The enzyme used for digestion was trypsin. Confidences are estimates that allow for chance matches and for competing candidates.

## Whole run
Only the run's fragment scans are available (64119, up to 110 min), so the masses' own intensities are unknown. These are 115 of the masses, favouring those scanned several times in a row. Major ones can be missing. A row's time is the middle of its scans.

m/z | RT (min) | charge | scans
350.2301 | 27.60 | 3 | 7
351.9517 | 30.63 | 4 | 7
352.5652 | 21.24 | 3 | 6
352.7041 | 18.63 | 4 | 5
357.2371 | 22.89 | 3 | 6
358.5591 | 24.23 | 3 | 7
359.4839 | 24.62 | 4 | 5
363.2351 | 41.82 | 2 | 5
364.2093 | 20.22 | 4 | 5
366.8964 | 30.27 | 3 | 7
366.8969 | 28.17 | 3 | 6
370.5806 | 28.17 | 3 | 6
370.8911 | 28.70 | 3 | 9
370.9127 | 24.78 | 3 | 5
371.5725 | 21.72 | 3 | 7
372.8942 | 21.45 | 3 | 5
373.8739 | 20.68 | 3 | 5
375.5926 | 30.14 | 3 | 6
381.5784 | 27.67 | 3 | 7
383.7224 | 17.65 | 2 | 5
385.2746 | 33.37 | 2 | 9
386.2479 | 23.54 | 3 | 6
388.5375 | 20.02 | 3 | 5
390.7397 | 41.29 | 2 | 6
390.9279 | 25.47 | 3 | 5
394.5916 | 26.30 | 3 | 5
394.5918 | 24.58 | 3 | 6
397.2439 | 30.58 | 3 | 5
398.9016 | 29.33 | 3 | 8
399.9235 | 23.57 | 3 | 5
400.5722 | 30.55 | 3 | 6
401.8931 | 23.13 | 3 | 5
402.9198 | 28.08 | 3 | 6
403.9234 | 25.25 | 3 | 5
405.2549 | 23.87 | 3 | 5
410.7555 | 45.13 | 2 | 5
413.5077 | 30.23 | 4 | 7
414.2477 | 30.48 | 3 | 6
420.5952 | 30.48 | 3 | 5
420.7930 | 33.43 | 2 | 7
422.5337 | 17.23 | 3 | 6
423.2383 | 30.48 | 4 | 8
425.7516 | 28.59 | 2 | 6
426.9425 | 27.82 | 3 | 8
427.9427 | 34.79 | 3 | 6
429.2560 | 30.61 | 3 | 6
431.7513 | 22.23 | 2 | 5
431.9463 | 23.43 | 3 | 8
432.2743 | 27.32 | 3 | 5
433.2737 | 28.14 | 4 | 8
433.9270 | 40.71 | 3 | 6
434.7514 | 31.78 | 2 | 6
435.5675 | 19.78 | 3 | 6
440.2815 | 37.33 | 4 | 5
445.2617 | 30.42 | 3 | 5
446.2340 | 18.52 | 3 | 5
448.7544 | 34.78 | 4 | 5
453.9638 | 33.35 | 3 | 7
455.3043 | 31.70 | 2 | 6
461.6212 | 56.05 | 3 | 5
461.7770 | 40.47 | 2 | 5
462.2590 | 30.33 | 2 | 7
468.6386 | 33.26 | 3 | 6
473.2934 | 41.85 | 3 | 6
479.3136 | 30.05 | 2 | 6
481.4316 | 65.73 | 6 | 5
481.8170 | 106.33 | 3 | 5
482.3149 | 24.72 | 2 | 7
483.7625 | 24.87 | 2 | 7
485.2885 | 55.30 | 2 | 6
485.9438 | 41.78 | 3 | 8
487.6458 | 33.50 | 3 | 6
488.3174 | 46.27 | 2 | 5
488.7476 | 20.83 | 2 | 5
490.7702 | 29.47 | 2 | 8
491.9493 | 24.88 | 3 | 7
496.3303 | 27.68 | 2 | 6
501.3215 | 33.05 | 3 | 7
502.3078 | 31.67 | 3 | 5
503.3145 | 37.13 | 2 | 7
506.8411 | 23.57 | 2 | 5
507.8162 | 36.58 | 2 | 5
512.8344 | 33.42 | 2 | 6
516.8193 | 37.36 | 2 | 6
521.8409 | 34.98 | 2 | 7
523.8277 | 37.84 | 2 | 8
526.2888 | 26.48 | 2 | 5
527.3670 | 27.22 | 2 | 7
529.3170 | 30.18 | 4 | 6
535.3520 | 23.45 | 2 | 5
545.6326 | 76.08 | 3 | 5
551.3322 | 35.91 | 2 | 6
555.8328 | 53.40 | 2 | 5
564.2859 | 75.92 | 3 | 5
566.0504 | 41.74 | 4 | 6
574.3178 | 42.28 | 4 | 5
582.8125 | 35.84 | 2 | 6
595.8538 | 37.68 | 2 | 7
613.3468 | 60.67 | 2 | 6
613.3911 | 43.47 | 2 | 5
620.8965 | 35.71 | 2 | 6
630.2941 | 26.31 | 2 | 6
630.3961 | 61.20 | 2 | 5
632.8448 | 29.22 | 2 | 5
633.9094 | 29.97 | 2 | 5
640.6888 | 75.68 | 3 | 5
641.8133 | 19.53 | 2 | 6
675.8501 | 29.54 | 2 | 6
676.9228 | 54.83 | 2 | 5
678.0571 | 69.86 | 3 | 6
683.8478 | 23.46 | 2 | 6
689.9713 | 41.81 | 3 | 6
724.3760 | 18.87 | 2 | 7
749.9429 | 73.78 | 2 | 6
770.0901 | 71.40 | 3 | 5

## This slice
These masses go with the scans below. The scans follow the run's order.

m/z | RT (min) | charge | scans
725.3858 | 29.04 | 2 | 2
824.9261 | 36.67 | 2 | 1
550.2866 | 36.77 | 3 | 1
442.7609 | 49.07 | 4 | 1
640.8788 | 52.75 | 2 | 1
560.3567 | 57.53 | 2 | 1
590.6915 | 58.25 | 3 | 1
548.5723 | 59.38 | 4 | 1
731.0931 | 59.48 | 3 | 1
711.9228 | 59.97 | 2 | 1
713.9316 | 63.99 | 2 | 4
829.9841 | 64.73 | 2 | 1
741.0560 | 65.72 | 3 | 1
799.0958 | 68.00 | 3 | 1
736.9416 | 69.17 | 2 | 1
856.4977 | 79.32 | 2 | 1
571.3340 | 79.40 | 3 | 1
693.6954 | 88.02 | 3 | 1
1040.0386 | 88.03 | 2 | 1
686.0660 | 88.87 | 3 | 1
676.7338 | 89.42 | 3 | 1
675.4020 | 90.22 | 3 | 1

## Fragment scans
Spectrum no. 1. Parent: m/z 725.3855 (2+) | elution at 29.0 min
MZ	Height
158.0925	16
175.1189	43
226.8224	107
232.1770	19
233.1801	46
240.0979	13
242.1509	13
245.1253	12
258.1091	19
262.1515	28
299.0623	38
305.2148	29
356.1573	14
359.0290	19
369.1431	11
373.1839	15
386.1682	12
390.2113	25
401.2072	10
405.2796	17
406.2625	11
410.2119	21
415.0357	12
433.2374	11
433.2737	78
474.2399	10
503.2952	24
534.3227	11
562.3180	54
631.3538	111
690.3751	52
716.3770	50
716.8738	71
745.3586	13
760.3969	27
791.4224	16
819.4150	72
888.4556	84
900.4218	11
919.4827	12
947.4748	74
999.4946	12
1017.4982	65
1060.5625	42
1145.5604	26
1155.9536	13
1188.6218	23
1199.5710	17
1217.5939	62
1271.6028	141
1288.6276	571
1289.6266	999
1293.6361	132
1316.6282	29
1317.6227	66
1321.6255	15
Ion assignments:
- 175.1189: y1 +R
- 262.1515: y2 +S
- 390.2113: y3 +Q
- 503.2952: y4 +L
- 631.3538: y5 +Q
- 760.3969: y6 +E
- 888.4556: y7 +Q
- 1017.4982: y8 +E
- 433.2737: b1 +(+304.21)-Q
- 562.3180: b2 +E
- 690.3751: b3 +Q
- 819.4150: b4 +E
- 947.4748: b5 +Q
- 1060.5625: b6 +L
- 1188.6218: b7 +Q
- 158.0925: y1-NH3
- 245.1253: y2-NH3
- 373.1839: y3-NH3
- 999.4946: y8-H2O
- 405.2796: a1
- 534.3227: a2
- 791.4224: a4
- 919.4827: a5
- 716.3770: p-H2O^2
- 716.8738: p-NH3^2
- 386.1682: internal QEQ
- 305.2148: whole tag
First choice: (+304.21)-QEQEQLQSR (confidence 0.99)

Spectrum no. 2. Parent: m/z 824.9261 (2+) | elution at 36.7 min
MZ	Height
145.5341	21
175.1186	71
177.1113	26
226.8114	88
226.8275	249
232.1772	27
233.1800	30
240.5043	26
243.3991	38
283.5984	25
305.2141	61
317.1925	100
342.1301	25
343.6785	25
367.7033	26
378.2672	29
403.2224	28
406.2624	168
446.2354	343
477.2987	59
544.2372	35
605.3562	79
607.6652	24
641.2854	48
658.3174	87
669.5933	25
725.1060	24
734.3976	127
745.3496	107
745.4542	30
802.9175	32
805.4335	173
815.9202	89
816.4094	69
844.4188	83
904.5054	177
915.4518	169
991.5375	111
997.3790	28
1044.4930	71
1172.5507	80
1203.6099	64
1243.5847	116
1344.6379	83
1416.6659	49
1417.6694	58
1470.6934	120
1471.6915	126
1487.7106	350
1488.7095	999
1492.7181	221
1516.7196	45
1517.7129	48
Ion assignments:
- 175.1186: y1 +R
- 317.1925: y3 +AA
- 446.2354: y4 +E
- 658.3174: y6 +PD
- 745.3496: y7 +S
- 844.4188: y8 +V
- 915.4518: y9 +A
- 1044.4930: y10 +E
- 1172.5507: y11 +Q
- 1243.5847: y12 +A
- 406.2624: b1 +(+304.21)-T
- 477.2987: b2 +A
- 605.3562: b3 +Q
- 734.3976: b4 +E
- 805.4335: b5 +A
- 904.5054: b6 +V
- 991.5375: b7 +S
- 1203.6099: b9 +PD
- 544.2372: y5-NH3
- 641.2854: y6-NH3
- 378.2672: a1
- 815.9202: p-H2O^2
- 816.4094: p-NH3^2
- 342.1301: internal PDE
- 305.2141: whole tag
First choice: (+304.21)-TAQEAVSPDEAAR (confidence 0.99)

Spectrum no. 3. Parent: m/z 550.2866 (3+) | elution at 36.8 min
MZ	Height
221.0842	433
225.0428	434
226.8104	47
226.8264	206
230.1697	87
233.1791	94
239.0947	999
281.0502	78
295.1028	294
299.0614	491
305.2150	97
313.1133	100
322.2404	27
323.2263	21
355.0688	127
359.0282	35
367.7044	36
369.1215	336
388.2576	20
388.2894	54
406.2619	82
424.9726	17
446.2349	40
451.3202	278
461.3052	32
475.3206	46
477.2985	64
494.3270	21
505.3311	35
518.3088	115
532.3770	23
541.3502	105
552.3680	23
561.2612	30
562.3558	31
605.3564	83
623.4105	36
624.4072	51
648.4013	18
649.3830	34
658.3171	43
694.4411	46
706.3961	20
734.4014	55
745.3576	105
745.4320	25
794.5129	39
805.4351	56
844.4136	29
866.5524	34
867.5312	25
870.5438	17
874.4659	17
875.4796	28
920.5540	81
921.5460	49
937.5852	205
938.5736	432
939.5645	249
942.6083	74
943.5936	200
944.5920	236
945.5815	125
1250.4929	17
The same neutral mass as scan 2, in a different charge state and at about the same time. Recurring here: that scan's b1, b2, b3, b4, b5, y4, y6 and y8.
Ion assignments:
- 446.2349: y4
- 561.2612: y5 +D
- 658.3171: y6 +P
- 844.4136: y8 +VS
- 406.2619: b1 +(+304.21)-T
- 477.2985: b2 +A
- 605.3564: b3 +Q
- 734.4014: b4 +E
- 805.4351: b5 +A
- 305.2150: whole tag
First choice: (+304.21)-TAQEAVSPDEAAR (confidence 0.90)

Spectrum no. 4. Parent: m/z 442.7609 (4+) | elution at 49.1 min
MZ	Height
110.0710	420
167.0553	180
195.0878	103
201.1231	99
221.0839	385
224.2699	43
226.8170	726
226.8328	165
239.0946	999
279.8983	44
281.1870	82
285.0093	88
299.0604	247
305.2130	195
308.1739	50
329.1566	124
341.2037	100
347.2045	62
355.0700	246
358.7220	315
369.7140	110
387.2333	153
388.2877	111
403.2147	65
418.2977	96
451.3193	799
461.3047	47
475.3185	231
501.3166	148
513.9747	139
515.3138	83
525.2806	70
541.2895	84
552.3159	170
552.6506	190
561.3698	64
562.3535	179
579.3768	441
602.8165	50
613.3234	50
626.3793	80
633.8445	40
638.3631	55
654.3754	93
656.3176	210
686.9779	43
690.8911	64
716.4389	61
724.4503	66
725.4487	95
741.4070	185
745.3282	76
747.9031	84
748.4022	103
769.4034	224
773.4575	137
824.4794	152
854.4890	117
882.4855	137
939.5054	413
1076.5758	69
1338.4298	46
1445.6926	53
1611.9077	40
Ion assignments:
- 451.3193: y1 +K(+304.21)
- 579.3768: y2 +Q
- 716.4389: y3 +H
- 358.7220: y3^2
- 773.4575: y4 +G
- 387.2333: y4^2
- 513.9747: y11^3
- 552.3159: y12^3 +D
- 638.3631: b6
- 769.4034: b7 +M
- 882.4855: b8 +I
- 561.3698: y2-H2O
- 562.3535: y2-NH3
- 201.1231: a2
- 741.4070: a7
- 854.4890: a8
- 308.1739: internal IGH
- 329.1566: internal DGR
- 110.0710: imm. H
- 305.2130: whole tag
- 552.6506: y12^3 iso1
First choice: LDGRPVMIIGHQK(+304.21) (confidence 0.99)

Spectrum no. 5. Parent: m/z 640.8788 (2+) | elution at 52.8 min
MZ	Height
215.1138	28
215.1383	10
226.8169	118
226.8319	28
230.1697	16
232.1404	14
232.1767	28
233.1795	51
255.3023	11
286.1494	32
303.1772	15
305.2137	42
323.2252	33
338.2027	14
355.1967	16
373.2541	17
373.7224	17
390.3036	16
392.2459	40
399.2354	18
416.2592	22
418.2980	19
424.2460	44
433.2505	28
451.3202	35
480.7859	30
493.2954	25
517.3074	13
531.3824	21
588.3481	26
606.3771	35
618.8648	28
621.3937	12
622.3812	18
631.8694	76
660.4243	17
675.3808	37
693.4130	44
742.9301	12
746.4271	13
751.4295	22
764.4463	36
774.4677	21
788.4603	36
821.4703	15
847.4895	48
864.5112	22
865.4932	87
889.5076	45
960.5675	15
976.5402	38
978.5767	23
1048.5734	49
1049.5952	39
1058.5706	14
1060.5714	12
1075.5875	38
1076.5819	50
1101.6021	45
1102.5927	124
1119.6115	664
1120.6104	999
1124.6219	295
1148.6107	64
Ion assignments:
- 232.1404: y2 +GR
- 303.1772: y3 +A
- 416.2592: y4 +L
- 517.3074: y5 +T
- 588.3481: y6 +A
- 675.3808: y7 +S
- 788.4603: y8 +L
- 889.5076: y9 +T
- 392.2459: b1 +(+304.21)-S
- 493.2954: b2 +T
- 606.3771: b3 +L
- 693.4130: b4 +S
- 764.4463: b5 +A
- 865.4932: b6 +T
- 978.5767: b7 +L
- 215.1138: y2-NH3
- 286.1494: y3-NH3
- 399.2354: y4-NH3
- 847.4895: b6-H2O
- 960.5675: b7-H2O
- 631.8694: p-H2O^2
- 305.2137: whole tag
First choice: (+304.21)-STLSATLAGR (confidence 0.99)

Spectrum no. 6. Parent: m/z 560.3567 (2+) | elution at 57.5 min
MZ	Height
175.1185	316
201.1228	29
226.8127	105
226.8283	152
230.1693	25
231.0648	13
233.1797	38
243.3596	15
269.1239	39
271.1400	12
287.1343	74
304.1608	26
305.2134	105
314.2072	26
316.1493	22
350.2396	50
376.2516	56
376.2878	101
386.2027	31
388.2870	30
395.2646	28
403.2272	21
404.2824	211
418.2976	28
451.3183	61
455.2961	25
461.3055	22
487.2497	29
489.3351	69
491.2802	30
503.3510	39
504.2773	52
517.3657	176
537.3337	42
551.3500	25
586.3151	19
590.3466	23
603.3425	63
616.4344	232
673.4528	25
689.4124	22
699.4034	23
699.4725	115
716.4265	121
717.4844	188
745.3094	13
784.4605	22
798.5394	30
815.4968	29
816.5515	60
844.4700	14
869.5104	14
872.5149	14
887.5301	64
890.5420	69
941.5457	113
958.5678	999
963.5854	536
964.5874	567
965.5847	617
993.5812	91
Ion assignments:
- 175.1185: y1 +R
- 304.1608: y2 +E
- 403.2272: y3 +V
- 504.2773: y4 +T
- 603.3425: y5 +V
- 716.4265: y6 +L
- 404.2824: b1 +(+304.21)-V
- 517.3657: b2 +L
- 616.4344: b3 +V
- 717.4844: b4 +T
- 816.5515: b5 +V
- 287.1343: y2-NH3
- 386.2027: y3-NH3
- 487.2497: y4-NH3
- 586.3151: y5-NH3
- 699.4034: y6-NH3
- 699.4725: b4-H2O
- 798.5394: b5-H2O
- 376.2878: a1
- 551.3500: p-H2O^2
- 314.2072: internal LVT
- 305.2134: whole tag
First choice: (+304.21)-VLVTVER (confidence 0.99)

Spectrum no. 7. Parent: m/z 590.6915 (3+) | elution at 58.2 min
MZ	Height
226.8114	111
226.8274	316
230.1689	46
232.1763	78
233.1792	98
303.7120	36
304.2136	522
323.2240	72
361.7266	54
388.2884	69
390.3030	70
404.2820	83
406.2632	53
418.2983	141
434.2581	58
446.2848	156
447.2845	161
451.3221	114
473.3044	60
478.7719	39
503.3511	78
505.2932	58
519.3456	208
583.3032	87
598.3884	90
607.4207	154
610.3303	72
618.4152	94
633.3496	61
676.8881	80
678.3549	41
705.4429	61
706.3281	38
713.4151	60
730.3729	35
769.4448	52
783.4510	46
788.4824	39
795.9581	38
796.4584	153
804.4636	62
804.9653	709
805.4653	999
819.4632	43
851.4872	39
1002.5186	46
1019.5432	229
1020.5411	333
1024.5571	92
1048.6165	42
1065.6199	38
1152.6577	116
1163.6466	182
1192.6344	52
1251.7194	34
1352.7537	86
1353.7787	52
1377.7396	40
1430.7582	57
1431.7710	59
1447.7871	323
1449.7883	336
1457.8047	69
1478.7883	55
Ion assignments:
- 607.4207: y2 +K(+304.21)R
- 304.2136: y2^2
- 361.7266: y3^2 +D
- 851.4872: y4 +E
- 1065.6199: y6 +TI
- 1152.6577: y7 +S
- 1251.7194: y8 +V
- 676.8881: y9^2 +T
- 418.2983: b1 +(+304.21)-L
- 519.3456: b2 +T
- 618.4152: b3 +V
- 705.4429: b4 +S
- 1048.6165: b7 +TIE
- 1163.6466: b8 +D
- 788.4824: b5-H2O
- 390.3030: a1
First choice: (+304.21)-LTVSTIEDK(+304.21)R (confidence 0.99)

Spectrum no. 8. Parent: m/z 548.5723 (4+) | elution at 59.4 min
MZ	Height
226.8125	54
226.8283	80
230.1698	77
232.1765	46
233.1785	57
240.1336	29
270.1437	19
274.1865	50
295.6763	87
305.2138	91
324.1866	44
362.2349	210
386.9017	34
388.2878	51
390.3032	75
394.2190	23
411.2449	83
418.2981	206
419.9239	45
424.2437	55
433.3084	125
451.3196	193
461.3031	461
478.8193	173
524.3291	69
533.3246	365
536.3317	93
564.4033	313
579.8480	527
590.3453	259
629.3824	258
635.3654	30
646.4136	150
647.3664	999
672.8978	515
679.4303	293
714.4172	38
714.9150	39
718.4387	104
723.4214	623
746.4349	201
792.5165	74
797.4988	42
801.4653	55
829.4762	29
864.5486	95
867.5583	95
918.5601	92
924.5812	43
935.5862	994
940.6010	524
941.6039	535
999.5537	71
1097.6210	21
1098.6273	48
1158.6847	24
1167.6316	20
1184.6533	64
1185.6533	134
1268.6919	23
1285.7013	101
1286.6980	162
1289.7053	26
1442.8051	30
Ion assignments:
- 274.1865: y2 +VR
- 411.2449: y3 +H
- 524.3291: y4 +L
- 478.8193: y5^2 +K(+304.21)
- 536.3317: y6^2 +D
- 1158.6847: y7 +S
- 579.8480: y7^2
- 386.9017: y7^3
- 629.3824: y8^2 +V
- 419.9239: y8^3
- 672.8978: y9^2 +S
- 723.4214: y10^2 +T
- 801.4653: y12^2 +GV
- 362.2349: b1 +(+304.21)-G
- 461.3031: b2 +V
- 590.3453: b3 +E
- 647.3664: b4 +G
- 746.4349: b5 +V
- 394.2190: y3-NH3
- 714.4172: y10-H2O^2
- 714.9150: y10-NH3^2
- 829.4762: b6-H2O
- 433.3084: a2
- 718.4387: a5
- 635.3654: internal SDK(+304.21)
- 305.2138: whole tag
First choice: (+304.21)-GVEGVTSVSDK(+304.21)LHVR (confidence 0.99)

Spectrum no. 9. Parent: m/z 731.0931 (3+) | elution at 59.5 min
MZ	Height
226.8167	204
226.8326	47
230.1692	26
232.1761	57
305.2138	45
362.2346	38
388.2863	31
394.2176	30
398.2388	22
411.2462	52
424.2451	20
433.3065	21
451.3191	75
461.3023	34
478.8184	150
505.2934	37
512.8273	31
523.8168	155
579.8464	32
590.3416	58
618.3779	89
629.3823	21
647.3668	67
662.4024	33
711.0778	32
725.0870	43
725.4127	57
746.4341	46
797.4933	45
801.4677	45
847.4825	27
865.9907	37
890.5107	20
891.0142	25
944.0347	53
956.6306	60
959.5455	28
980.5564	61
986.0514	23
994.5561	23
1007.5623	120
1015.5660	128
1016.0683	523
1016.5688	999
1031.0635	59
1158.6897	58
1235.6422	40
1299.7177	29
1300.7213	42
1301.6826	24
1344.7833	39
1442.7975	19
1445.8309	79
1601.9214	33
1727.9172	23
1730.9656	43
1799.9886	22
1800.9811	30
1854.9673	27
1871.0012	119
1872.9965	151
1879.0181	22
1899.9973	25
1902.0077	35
The same neutral mass as scan 8, in a different charge state and at about the same time. Recurring here: scan 8's b4, b5, y3, y5^2, y7, y7^2, y8^2 and y12^2.
Ion assignments:
- 411.2462: y3 +HVR
- 956.6306: y5 +K(+304.21)L
- 478.8184: y5^2
- 1158.6897: y7 +SD
- 579.8464: y7^2
- 629.3823: y8^2 +V
- 1344.7833: y9 +S
- 1445.8309: y10 +T
- 1601.9214: y12 +GV
- 801.4677: y12^2
- 1730.9656: y13 +E
- 865.9907: y13^2
- 362.2346: b1 +(+304.21)-G
- 461.3023: b2 +V
- 590.3416: b3 +E
- 647.3668: b4 +G
- 746.4341: b5 +V
- 847.4825: b6 +T
- 1235.6422: b10
- 891.0142: b12^2 +K(+304.21)L
- 959.5455: b13^2 +H
- 394.2176: y3-NH3
- 1015.5660: b8-H2O
- 433.3065: a2
- 725.0870: p-H2O^3
- 725.4127: p-NH3^3
- 305.2138: whole tag
First choice: (+304.21)-GVEGVTSVSDK(+304.21)LHVR (confidence 0.99)

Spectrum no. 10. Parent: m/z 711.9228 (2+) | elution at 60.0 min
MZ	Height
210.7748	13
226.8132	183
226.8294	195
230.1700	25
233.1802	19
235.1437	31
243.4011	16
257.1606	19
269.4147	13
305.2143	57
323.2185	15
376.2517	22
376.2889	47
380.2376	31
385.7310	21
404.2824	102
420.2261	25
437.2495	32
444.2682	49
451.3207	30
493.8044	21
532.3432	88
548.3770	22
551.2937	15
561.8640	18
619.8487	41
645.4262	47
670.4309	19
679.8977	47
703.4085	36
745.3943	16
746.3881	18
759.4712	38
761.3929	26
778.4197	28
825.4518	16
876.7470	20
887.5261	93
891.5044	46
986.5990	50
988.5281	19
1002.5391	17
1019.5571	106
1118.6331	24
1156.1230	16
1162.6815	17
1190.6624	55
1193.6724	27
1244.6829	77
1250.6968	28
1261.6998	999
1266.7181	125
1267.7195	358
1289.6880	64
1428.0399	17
Ion assignments:
- 437.2495: y3 +YVR
- 778.4197: y6 +NQV
- 891.5044: y7 +L
- 1019.5571: y8 +Q
- 404.2824: b1 +(+304.21)-V
- 532.3432: b2 +Q
- 645.4262: b3 +L
- 759.4712: b4 +N
- 887.5261: b5 +Q
- 986.5990: b6 +V
- 257.1606: y2-NH3
- 420.2261: y3-NH3
- 761.3929: y6-NH3
- 1002.5391: y8-NH3
- 376.2889: a1
- 703.4085: p-NH3^2
- 305.2143: whole tag
First choice: (+304.21)-VQLNQVYVR (confidence 0.99)

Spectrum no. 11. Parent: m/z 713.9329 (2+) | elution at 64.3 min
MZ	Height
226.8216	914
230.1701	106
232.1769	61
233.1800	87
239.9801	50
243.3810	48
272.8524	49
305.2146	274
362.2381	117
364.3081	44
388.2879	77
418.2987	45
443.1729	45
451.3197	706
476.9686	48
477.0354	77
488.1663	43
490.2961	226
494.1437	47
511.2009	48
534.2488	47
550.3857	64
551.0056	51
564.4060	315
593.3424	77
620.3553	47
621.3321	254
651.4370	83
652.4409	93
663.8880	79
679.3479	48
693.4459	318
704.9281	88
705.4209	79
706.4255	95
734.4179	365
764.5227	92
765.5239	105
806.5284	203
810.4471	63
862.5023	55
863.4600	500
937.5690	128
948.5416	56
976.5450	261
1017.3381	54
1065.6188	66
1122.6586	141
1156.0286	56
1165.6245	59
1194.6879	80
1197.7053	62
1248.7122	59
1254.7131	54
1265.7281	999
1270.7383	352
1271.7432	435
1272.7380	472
Ion assignments:
- 451.3197: y1 +K(+304.21)
- 564.4060: y2 +L
- 693.4459: y3 +Q(+0.98)
- 806.5284: y4 +I
- 937.5690: y5 +M
- 1065.6188: y6 +Q
- 362.2381: b1 +(+304.21)-G
- 490.2961: b2 +Q
- 621.3321: b3 +M
- 734.4179: b4 +I
- 863.4600: b5 +Q(+0.98)
- 976.5450: b6 +L
- 593.3424: a3
- 706.4255: a4
- 704.9281: p-H2O^2
- 705.4209: p-NH3^2
- 305.2146: whole tag
First choice: (+304.21)-GQMIQ(+0.98)LK(+304.21) (confidence 0.99)

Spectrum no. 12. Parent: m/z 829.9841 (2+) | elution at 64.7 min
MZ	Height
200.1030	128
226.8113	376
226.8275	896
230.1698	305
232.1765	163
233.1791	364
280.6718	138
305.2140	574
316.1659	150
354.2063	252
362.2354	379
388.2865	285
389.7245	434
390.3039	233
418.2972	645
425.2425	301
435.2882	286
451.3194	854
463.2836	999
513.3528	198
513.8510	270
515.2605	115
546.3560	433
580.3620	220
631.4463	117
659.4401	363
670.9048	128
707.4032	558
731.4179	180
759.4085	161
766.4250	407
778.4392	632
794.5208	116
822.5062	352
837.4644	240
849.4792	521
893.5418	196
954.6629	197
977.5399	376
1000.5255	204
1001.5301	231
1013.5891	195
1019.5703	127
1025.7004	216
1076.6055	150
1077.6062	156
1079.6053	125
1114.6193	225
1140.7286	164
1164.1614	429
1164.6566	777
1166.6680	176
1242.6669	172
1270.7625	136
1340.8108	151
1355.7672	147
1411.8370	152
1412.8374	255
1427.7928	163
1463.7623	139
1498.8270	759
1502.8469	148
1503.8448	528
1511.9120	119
Ion assignments:
- 451.3194: y1 +K(+304.21)
- 580.3620: y2 +E
- 766.4250: y4 +GE
- 837.4644: y5 +A
- 1000.5255: y6 +Y
- 418.2972: b1 +(+304.21)-L
- 546.3560: b2 +Q
- 659.4401: b3 +L
- 822.5062: b4 +Y
- 893.5418: b5 +A
- 1079.6053: b7 +GE
- 390.3039: a1
- 631.4463: a3
- 305.2140: whole tag
- 1001.5301: y6 iso1
First choice: (+304.21)-LQLYAGEEK(+304.21) (confidence 0.99)
Probably co-isolated: (+304.21)-GTPFAAQVAAEDAAK(+304.21)K(+304.21), 3+, precursor 829.82. Ions: b2 463.2836, b4 707.4032, b5 778.4392, b6 849.4792, y3 954.6629, b7 977.5399, y4 1025.7004, b8 1076.6055, y5 1140.7286, y8 1411.8370

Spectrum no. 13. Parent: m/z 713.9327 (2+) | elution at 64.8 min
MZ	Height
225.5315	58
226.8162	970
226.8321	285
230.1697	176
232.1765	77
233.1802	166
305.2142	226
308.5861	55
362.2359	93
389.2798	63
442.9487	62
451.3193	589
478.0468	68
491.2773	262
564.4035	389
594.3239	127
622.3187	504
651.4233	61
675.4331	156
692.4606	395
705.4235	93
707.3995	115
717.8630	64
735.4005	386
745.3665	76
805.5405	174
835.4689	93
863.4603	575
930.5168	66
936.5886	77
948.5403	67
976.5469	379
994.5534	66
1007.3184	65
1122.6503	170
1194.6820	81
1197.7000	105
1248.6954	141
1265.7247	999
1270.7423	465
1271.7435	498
Same precursor as scan 11. A modification may sit on another residue here, which would move the fragments between the two sites. The peaks in common include scan 11's b1, b5, b6, y1 and y2.
Ion assignments:
- 451.3193: y1 +K(+304.21)
- 564.4035: y2 +L
- 692.4606: y3 +Q
- 805.5405: y4 +I
- 936.5886: y5 +M
- 362.2359: b1 +(+304.21)-G
- 491.2773: b2 +Q(+0.98)
- 622.3187: b3 +M
- 735.4005: b4 +I
- 863.4603: b5 +Q
- 976.5469: b6 +L
- 675.4331: y3-NH3
- 594.3239: a3
- 835.4689: a5
- 705.4235: p-NH3^2
- 305.2142: whole tag
First choice: (+304.21)-GQ(+0.98)MIQLK(+304.21) (confidence 0.99)

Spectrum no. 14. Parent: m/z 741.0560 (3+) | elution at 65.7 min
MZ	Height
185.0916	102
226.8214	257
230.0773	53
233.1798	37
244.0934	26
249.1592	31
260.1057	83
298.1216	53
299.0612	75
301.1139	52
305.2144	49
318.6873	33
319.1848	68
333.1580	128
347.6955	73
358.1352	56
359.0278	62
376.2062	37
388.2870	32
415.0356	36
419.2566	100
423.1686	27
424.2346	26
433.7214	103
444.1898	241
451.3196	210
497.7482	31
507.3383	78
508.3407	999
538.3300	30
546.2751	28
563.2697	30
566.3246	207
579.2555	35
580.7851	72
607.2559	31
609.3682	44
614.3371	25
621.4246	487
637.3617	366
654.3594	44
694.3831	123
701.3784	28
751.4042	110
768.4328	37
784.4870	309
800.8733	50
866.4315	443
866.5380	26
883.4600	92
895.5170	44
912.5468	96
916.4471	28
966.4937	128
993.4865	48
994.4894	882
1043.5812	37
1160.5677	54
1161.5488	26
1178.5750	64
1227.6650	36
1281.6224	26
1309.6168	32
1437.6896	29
Ion assignments:
- 451.3196: y1 +K(+304.21)
- 508.3407: y2 +G
- 621.4246: y3 +I
- 784.4870: y4 +Y
- 912.5468: y5 +Q
- 1043.5812: y6 +M
- 1227.6650: y8 +PS
- 614.3371: y8^2
- 419.2566: b1 +(+304.21)-N
- 566.3246: b2 +F
- 637.3617: b3 +A
- 694.3831: b4 +G
- 751.4042: b5 +G
- 866.4315: b6 +D
- 994.4894: b7 +Q
- 1178.5750: b9 +PS
- 1309.6168: b10 +M
- 895.5170: y5-NH3
- 1160.5677: b9-H2O
- 1161.5488: b9-NH3
- 538.3300: a2
- 609.3682: a3
- 966.4937: a7
- 1281.6224: a10
- 185.0916: internal PS
- 230.0773: internal GGD
- 244.0934: internal DQ
- 260.1057: internal MQ
- 301.1139: internal GDQ
- 333.1580: internal FAGG
- 358.1352: internal GGDQ
- 423.1686: internal MQY
- 444.1898: internal QPSM
- 607.2559: internal PSMQY
- 305.2144: whole tag
First choice: (+304.21)-NFAGGDQPSMQYIGK(+304.21) (confidence 0.99)

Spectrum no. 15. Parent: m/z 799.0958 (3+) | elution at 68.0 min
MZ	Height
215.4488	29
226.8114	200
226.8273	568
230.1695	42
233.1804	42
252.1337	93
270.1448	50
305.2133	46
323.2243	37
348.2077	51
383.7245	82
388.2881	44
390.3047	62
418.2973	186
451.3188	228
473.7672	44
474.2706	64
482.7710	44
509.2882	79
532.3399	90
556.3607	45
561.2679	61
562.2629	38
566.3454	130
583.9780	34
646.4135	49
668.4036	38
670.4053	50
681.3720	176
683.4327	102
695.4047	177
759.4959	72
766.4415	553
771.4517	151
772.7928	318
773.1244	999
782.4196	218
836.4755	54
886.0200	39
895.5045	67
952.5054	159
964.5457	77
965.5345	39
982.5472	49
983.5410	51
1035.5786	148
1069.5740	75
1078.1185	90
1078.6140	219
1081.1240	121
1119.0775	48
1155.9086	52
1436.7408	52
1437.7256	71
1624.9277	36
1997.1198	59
Ion assignments:
- 451.3188: y1 +K(+304.21)
- 566.3454: y2 +N(+0.98)
- 681.3720: y3 +D
- 782.4196: y4 +T
- 895.5045: y5 +L
- 1069.5740: y7 +SS
- 418.2973: b1 +(+304.21)-L
- 532.3399: b2 +N
- 695.4047: b3 +Y
- 766.4415: b4 +A
- 964.5457: b6 +PT
- 1035.5786: b7 +A
- 482.7710: y6-H2O^2
- 390.3047: a1
- 252.1337: internal APT-H2O
- 270.1448: internal APT
- 561.2679: internal PTAYQ
- 305.2133: whole tag
First choice: (+304.21)-LNYAPTAYQSSLTDN(+0.98)K(+304.21) (confidence 0.99)

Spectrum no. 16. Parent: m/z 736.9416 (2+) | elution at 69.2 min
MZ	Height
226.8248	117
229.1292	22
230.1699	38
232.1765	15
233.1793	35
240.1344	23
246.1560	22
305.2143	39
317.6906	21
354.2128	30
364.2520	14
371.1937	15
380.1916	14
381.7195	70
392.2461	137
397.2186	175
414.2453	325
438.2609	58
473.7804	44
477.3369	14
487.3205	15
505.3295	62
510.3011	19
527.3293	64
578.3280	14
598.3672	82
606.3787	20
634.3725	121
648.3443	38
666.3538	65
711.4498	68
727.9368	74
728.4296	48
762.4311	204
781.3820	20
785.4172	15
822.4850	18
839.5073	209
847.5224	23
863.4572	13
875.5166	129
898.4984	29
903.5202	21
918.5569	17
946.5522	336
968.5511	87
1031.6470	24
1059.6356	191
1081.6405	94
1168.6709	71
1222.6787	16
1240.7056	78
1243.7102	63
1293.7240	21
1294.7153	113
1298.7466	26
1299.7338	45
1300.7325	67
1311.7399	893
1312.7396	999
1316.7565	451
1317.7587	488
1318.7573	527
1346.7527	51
Ion assignments:
- 246.1560: y2 +AR
- 414.2453: y4 +PA
- 527.3293: y5 +I
- 598.3672: y6 +A
- 711.4498: y7 +L
- 839.5073: y8 +Q
- 968.5511: y9 +E
- 1081.6405: y10 +L
- 392.2461: b1 +(+304.21)-S
- 505.3295: b2 +L
- 634.3725: b3 +E
- 762.4311: b4 +Q
- 875.5166: b5 +L
- 946.5522: b6 +A
- 1059.6356: b7 +I
- 229.1292: y2-NH3
- 397.2186: y4-NH3
- 510.3011: y5-NH3
- 822.4850: y8-NH3
- 487.3205: b2-H2O
- 364.2520: a1
- 477.3369: a2
- 606.3787: a3
- 847.5224: a5
- 918.5569: a6
- 1031.6470: a7
- 727.9368: p-H2O^2
- 728.4296: p-NH3^2
- 240.1344: internal PAA
- 371.1937: internal LEQ
- 305.2143: whole tag
First choice: (+304.21)-SLEQLAIPAAR (confidence 0.99)

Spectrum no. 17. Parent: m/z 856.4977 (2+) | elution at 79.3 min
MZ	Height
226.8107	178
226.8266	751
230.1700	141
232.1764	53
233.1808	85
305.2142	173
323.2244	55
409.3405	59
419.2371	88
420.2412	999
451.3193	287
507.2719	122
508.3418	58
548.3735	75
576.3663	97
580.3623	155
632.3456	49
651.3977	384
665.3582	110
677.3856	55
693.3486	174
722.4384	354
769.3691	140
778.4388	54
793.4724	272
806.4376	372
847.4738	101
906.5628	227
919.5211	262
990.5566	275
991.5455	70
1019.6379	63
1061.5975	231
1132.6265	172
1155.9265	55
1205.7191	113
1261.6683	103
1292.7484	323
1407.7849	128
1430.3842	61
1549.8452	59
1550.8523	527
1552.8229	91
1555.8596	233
Ion assignments:
- 451.3193: y1 +K(+304.21)
- 580.3623: y2 +E
- 651.3977: y3 +A
- 722.4384: y4 +A
- 793.4724: y5 +A
- 906.5628: y6 +L
- 1019.6379: y7 +L
- 1205.7191: y8 +W
- 1292.7484: y9 +S
- 420.2412: b1 +(+304.21)-N(+0.98)
- 507.2719: b2 +S
- 693.3486: b3 +W
- 806.4376: b4 +L
- 919.5211: b5 +L
- 990.5566: b6 +A
- 1061.5975: b7 +A
- 1132.6265: b8 +A
- 1261.6683: b9 +E
- 665.3582: a3
- 778.4388: a4
- 305.2142: whole tag
First choice: (+304.21)-N(+0.98)SWLLAAAEK(+304.21) (confidence 0.99)

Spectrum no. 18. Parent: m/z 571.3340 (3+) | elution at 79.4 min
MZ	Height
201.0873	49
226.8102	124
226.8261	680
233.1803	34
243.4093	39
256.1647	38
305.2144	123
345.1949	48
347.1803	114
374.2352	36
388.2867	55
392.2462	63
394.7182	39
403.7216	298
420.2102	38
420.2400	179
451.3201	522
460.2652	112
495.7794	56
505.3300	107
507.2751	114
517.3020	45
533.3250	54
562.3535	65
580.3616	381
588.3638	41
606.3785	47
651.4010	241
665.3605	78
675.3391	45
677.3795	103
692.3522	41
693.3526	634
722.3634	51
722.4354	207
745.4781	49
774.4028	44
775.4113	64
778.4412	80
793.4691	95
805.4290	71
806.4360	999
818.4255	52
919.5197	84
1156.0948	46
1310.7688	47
The same neutral mass as scan 17, at another charge and at about the same time. Recurring here: scan 17's b3, b4, b5, y1, y2, y3, y4 and y5.
Ion assignments:
- 451.3201: y1 +K(+304.21)
- 580.3616: y2 +E
- 651.4010: y3 +A
- 722.4354: y4 +A
- 793.4691: y5 +A
- 420.2400: b1 +(+304.21)-N(+0.98)
- 507.2751: b2 +S
- 693.3526: b3 +W
- 806.4360: b4 +L
- 919.5197: b5 +L
- 562.3535: y2-H2O
- 675.3391: b3-H2O
- 392.2462: a1
- 665.3605: a3
- 778.4412: a4
- 201.0873: internal AE
- 256.1647: internal LAA
- 305.2144: whole tag
First choice: (+304.21)-N(+0.98)SWLLAAAEK(+304.21) (confidence 0.99)

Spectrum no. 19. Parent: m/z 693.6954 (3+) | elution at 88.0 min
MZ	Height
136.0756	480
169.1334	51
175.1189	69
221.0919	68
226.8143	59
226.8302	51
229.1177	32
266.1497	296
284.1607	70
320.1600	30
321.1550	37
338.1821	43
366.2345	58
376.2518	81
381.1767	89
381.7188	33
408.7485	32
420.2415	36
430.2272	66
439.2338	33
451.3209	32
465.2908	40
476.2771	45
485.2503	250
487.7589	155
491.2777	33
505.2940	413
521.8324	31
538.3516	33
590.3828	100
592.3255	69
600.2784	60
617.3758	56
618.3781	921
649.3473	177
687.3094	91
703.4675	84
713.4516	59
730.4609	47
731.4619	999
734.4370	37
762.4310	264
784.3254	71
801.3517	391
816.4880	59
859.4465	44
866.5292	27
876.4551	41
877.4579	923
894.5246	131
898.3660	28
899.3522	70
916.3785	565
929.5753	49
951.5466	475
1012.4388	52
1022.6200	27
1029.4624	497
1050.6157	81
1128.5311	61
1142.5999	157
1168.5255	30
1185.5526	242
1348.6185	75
Ion assignments:
- 175.1189: y1 +R
- 338.1821: y2 +Y
- 485.2503: y3 +F
- 600.2784: y4 +D
- 687.3094: y5 +S
- 801.3517: y6 +N
- 916.3785: y7 +D
- 1029.4624: y8 +I
- 1128.5311: y9 +V
- 1185.5526: y10 +G
- 1348.6185: y11 +Y
- 376.2518: b1 +(+304.21)-A
- 505.2940: b2 +E
- 618.3781: b3 +L
- 731.4619: b4 +L
- 894.5246: b5 +Y
- 951.5466: b6 +G
- 1050.6157: b7 +V
- 321.1550: y2-NH3
- 784.3254: y6-NH3
- 898.3660: y7-H2O
- 899.3522: y7-NH3
- 1012.4388: y8-NH3
- 1168.5255: y10-NH3
- 713.4516: b4-H2O
- 590.3828: a3
- 703.4675: a4
- 866.5292: a5
- 1022.6200: a7
- 221.0919: internal YG
- 229.1177: internal ID
- 320.1600: internal YGV
- 136.0756: imm. Y
First choice: (+304.21)-AELLYGVIDNSDFYR (confidence 0.99)

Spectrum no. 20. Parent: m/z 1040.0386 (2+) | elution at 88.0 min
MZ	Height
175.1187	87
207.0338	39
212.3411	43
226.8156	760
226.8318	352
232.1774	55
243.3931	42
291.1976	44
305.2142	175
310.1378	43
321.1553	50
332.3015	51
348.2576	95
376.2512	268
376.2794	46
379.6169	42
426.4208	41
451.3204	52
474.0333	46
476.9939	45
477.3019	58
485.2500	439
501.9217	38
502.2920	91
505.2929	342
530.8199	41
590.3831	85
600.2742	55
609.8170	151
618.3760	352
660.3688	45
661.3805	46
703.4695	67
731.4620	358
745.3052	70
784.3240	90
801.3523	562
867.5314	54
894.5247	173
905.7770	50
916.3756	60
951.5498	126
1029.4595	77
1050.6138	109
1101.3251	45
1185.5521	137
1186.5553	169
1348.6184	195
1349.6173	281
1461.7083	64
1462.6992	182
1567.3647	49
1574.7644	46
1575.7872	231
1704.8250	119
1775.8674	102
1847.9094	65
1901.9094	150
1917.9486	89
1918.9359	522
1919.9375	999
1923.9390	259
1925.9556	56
Same neutral mass as scan 19, at another charge and at about the same time. Shared peaks include that scan's y1, y3, y4, y6, y7, y8, y10 and y11.
Ion assignments:
- 175.1187: y1 +R
- 485.2500: y3 +FY
- 600.2742: y4 +D
- 801.3523: y6 +NS
- 916.3756: y7 +D
- 1029.4595: y8 +I
- 1185.5521: y10 +GV
- 1348.6184: y11 +Y
- 1461.7083: y12 +L
- 376.2512: b1 +(+304.21)-A
- 505.2929: b2 +E
- 618.3760: b3 +L
- 731.4620: b4 +L
- 894.5247: b5 +Y
- 951.5498: b6 +G
- 1050.6138: b7 +V
- 321.1553: y2-NH3
- 784.3240: y6-NH3
- 348.2576: a1
- 477.3019: a2
- 590.3831: a3
- 703.4695: a4
- 305.2142: whole tag
- 1186.5553: y10 iso1
- 1349.6173: y11 iso1
First choice: (+304.21)-AELLYGVIDNSDFYR (confidence 0.99)

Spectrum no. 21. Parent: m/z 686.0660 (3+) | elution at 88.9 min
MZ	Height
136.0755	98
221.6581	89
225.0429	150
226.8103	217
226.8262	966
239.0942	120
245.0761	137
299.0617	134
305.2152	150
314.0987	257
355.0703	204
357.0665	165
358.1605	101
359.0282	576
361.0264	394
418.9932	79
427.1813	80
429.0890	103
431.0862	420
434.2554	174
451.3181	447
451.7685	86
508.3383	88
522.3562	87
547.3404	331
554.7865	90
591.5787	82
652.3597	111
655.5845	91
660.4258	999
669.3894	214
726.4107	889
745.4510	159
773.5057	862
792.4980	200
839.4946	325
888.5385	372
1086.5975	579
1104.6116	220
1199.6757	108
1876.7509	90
Ion assignments:
- 451.3181: y1 +K(+304.21)
- 669.3894: y2 +W(+31.99)
- 726.4107: y3 +G
- 839.4946: y4 +I
- 434.2554: b1 +(+304.21)-E
- 547.3404: b2 +L
- 660.4258: b3 +L
- 773.5057: b4 +I
- 888.5385: b5 +D
- 1104.6116: b7 +ES
- 652.3597: y2-NH3
- 1086.5975: b7-H2O
- 1199.6757: b8-H2O
- 245.0761: internal DE
- 358.1605: internal IDE
- 305.2152: whole tag
First choice: (+304.21)-ELLIDESLIGW(+31.99)K(+304.21) (confidence 0.90)

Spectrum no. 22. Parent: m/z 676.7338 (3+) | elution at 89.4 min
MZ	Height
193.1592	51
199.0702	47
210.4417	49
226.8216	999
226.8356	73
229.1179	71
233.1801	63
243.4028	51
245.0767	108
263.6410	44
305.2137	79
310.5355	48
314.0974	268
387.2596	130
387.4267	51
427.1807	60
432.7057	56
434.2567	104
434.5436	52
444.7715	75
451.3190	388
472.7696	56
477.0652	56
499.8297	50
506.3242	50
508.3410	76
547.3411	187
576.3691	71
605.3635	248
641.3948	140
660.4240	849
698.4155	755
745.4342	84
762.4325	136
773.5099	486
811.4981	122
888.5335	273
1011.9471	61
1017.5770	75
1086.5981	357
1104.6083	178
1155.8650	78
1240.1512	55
Against scan 21, the neutral mass is about 28.00 Da lighter. The peaks in common include scan 21's b1, b2, b3, b4, b5, b7 and y1. Moved by the same mass: scan 21's y2 to 641.3948, y3 to 698.4155, y4 to 811.4981.
Ion assignments:
- 451.3190: y1 +K(+304.21)
- 641.3948: y2 +W(+3.99)
- 698.4155: y3 +G
- 811.4981: y4 +I
- 434.2567: b1 +(+304.21)-E
- 547.3411: b2 +L
- 660.4240: b3 +L
- 773.5099: b4 +I
- 888.5335: b5 +D
- 1017.5770: b6 +E
- 1104.6083: b7 +S
- 1086.5981: b7-H2O
- 229.1179: internal ID
- 245.0767: internal DE
- 305.2137: whole tag
First choice: (+304.21)-ELLIDESLIGW(+3.99)K(+304.21) (confidence 0.90)

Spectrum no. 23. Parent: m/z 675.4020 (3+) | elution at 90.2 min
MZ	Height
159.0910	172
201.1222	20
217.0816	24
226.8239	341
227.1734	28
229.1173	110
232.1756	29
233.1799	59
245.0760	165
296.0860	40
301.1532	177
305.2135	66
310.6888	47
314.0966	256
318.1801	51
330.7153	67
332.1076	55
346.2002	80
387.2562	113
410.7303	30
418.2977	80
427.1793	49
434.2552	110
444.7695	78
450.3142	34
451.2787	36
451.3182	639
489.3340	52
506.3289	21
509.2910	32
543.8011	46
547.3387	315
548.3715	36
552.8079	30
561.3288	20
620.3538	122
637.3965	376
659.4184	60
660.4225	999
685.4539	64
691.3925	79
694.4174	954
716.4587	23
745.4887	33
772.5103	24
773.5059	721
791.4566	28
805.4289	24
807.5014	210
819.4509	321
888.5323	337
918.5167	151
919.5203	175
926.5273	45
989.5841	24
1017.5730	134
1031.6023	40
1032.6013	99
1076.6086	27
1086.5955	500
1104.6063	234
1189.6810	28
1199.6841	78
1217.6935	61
Compared with scan 22, this peptide measures about 4.00 Da lighter. Shared peaks include that scan's b1, b2, b3, b4, b5, b6, b7 and y1. Shifted by that mass: scan 22's y2 to 637.3965, y3 to 694.4174, y4 to 807.5014.
Ion assignments:
- 451.3182: y1 +K(+304.21)
- 637.3965: y2 +W
- 694.4174: y3 +G
- 807.5014: y4 +I
- 434.2552: b1 +(+304.21)-E
- 547.3387: b2 +L
- 660.4225: b3 +L
- 773.5059: b4 +I
- 888.5323: b5 +D
- 1017.5730: b6 +E
- 1104.6063: b7 +S
- 1217.6935: b8 +L
- 310.6888: y2-NH3^2
- 1086.5955: b7-H2O
- 1199.6841: b8-H2O
- 989.5841: a6
- 1076.6086: a7
- 201.1222: internal SL
- 217.0816: internal ES
- 227.1734: internal LL
- 229.1173: internal ID
- 245.0760: internal DE
- 314.0966: internal DES-H2O
- 332.1076: internal DES
- 159.0910: imm. W
- 305.2135: whole tag
First choice: (+304.21)-ELLIDESLIGWK(+304.21) (confidence 0.99)
Probably co-isolated: (+304.21)-ISDAQVIWI, 2+, precursor 674.89. Ions: y2 318.1801, b3 620.3538, b4 691.3925, b5 819.4509, b6 918.5167, b7 1031.6023

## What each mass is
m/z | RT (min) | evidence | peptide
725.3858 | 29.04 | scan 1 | (+304.21)-QEQEQLQSR
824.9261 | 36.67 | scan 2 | (+304.21)-TAQEAVSPDEAAR
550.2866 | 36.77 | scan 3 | (+304.21)-TAQEAVSPDEAAR
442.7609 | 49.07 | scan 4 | LDGRPVMIIGHQK(+304.21)
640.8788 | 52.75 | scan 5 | (+304.21)-STLSATLAGR
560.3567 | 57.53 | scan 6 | (+304.21)-VLVTVER
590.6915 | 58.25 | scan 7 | (+304.21)-LTVSTIEDK(+304.21)R
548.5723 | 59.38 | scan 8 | (+304.21)-GVEGVTSVSDK(+304.21)LHVR
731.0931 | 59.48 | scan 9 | (+304.21)-GVEGVTSVSDK(+304.21)LHVR
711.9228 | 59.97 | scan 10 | (+304.21)-VQLNQVYVR
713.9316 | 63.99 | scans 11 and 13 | (+304.21)-GQMIQ(+0.98)LK(+304.21)
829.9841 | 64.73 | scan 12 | (+304.21)-LQLYAGEEK(+304.21)
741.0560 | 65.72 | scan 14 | (+304.21)-NFAGGDQPSMQYIGK(+304.21)
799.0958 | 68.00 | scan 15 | (+304.21)-LNYAPTAYQSSLTDN(+0.98)K(+304.21)
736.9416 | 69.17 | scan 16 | (+304.21)-SLEQLAIPAAR
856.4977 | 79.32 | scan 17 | (+304.21)-N(+0.98)SWLLAAAEK(+304.21)
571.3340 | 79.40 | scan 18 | (+304.21)-N(+0.98)SWLLAAAEK(+304.21)
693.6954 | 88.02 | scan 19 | (+304.21)-AELLYGVIDNSDFYR
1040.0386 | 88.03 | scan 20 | (+304.21)-AELLYGVIDNSDFYR
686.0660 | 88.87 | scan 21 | (+304.21)-ELLIDESLIGW(+31.99)K(+304.21)
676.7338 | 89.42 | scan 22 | (+304.21)-ELLIDESLIGW(+3.99)K(+304.21)
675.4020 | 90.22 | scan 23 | (+304.21)-ELLIDESLIGWK(+304.21)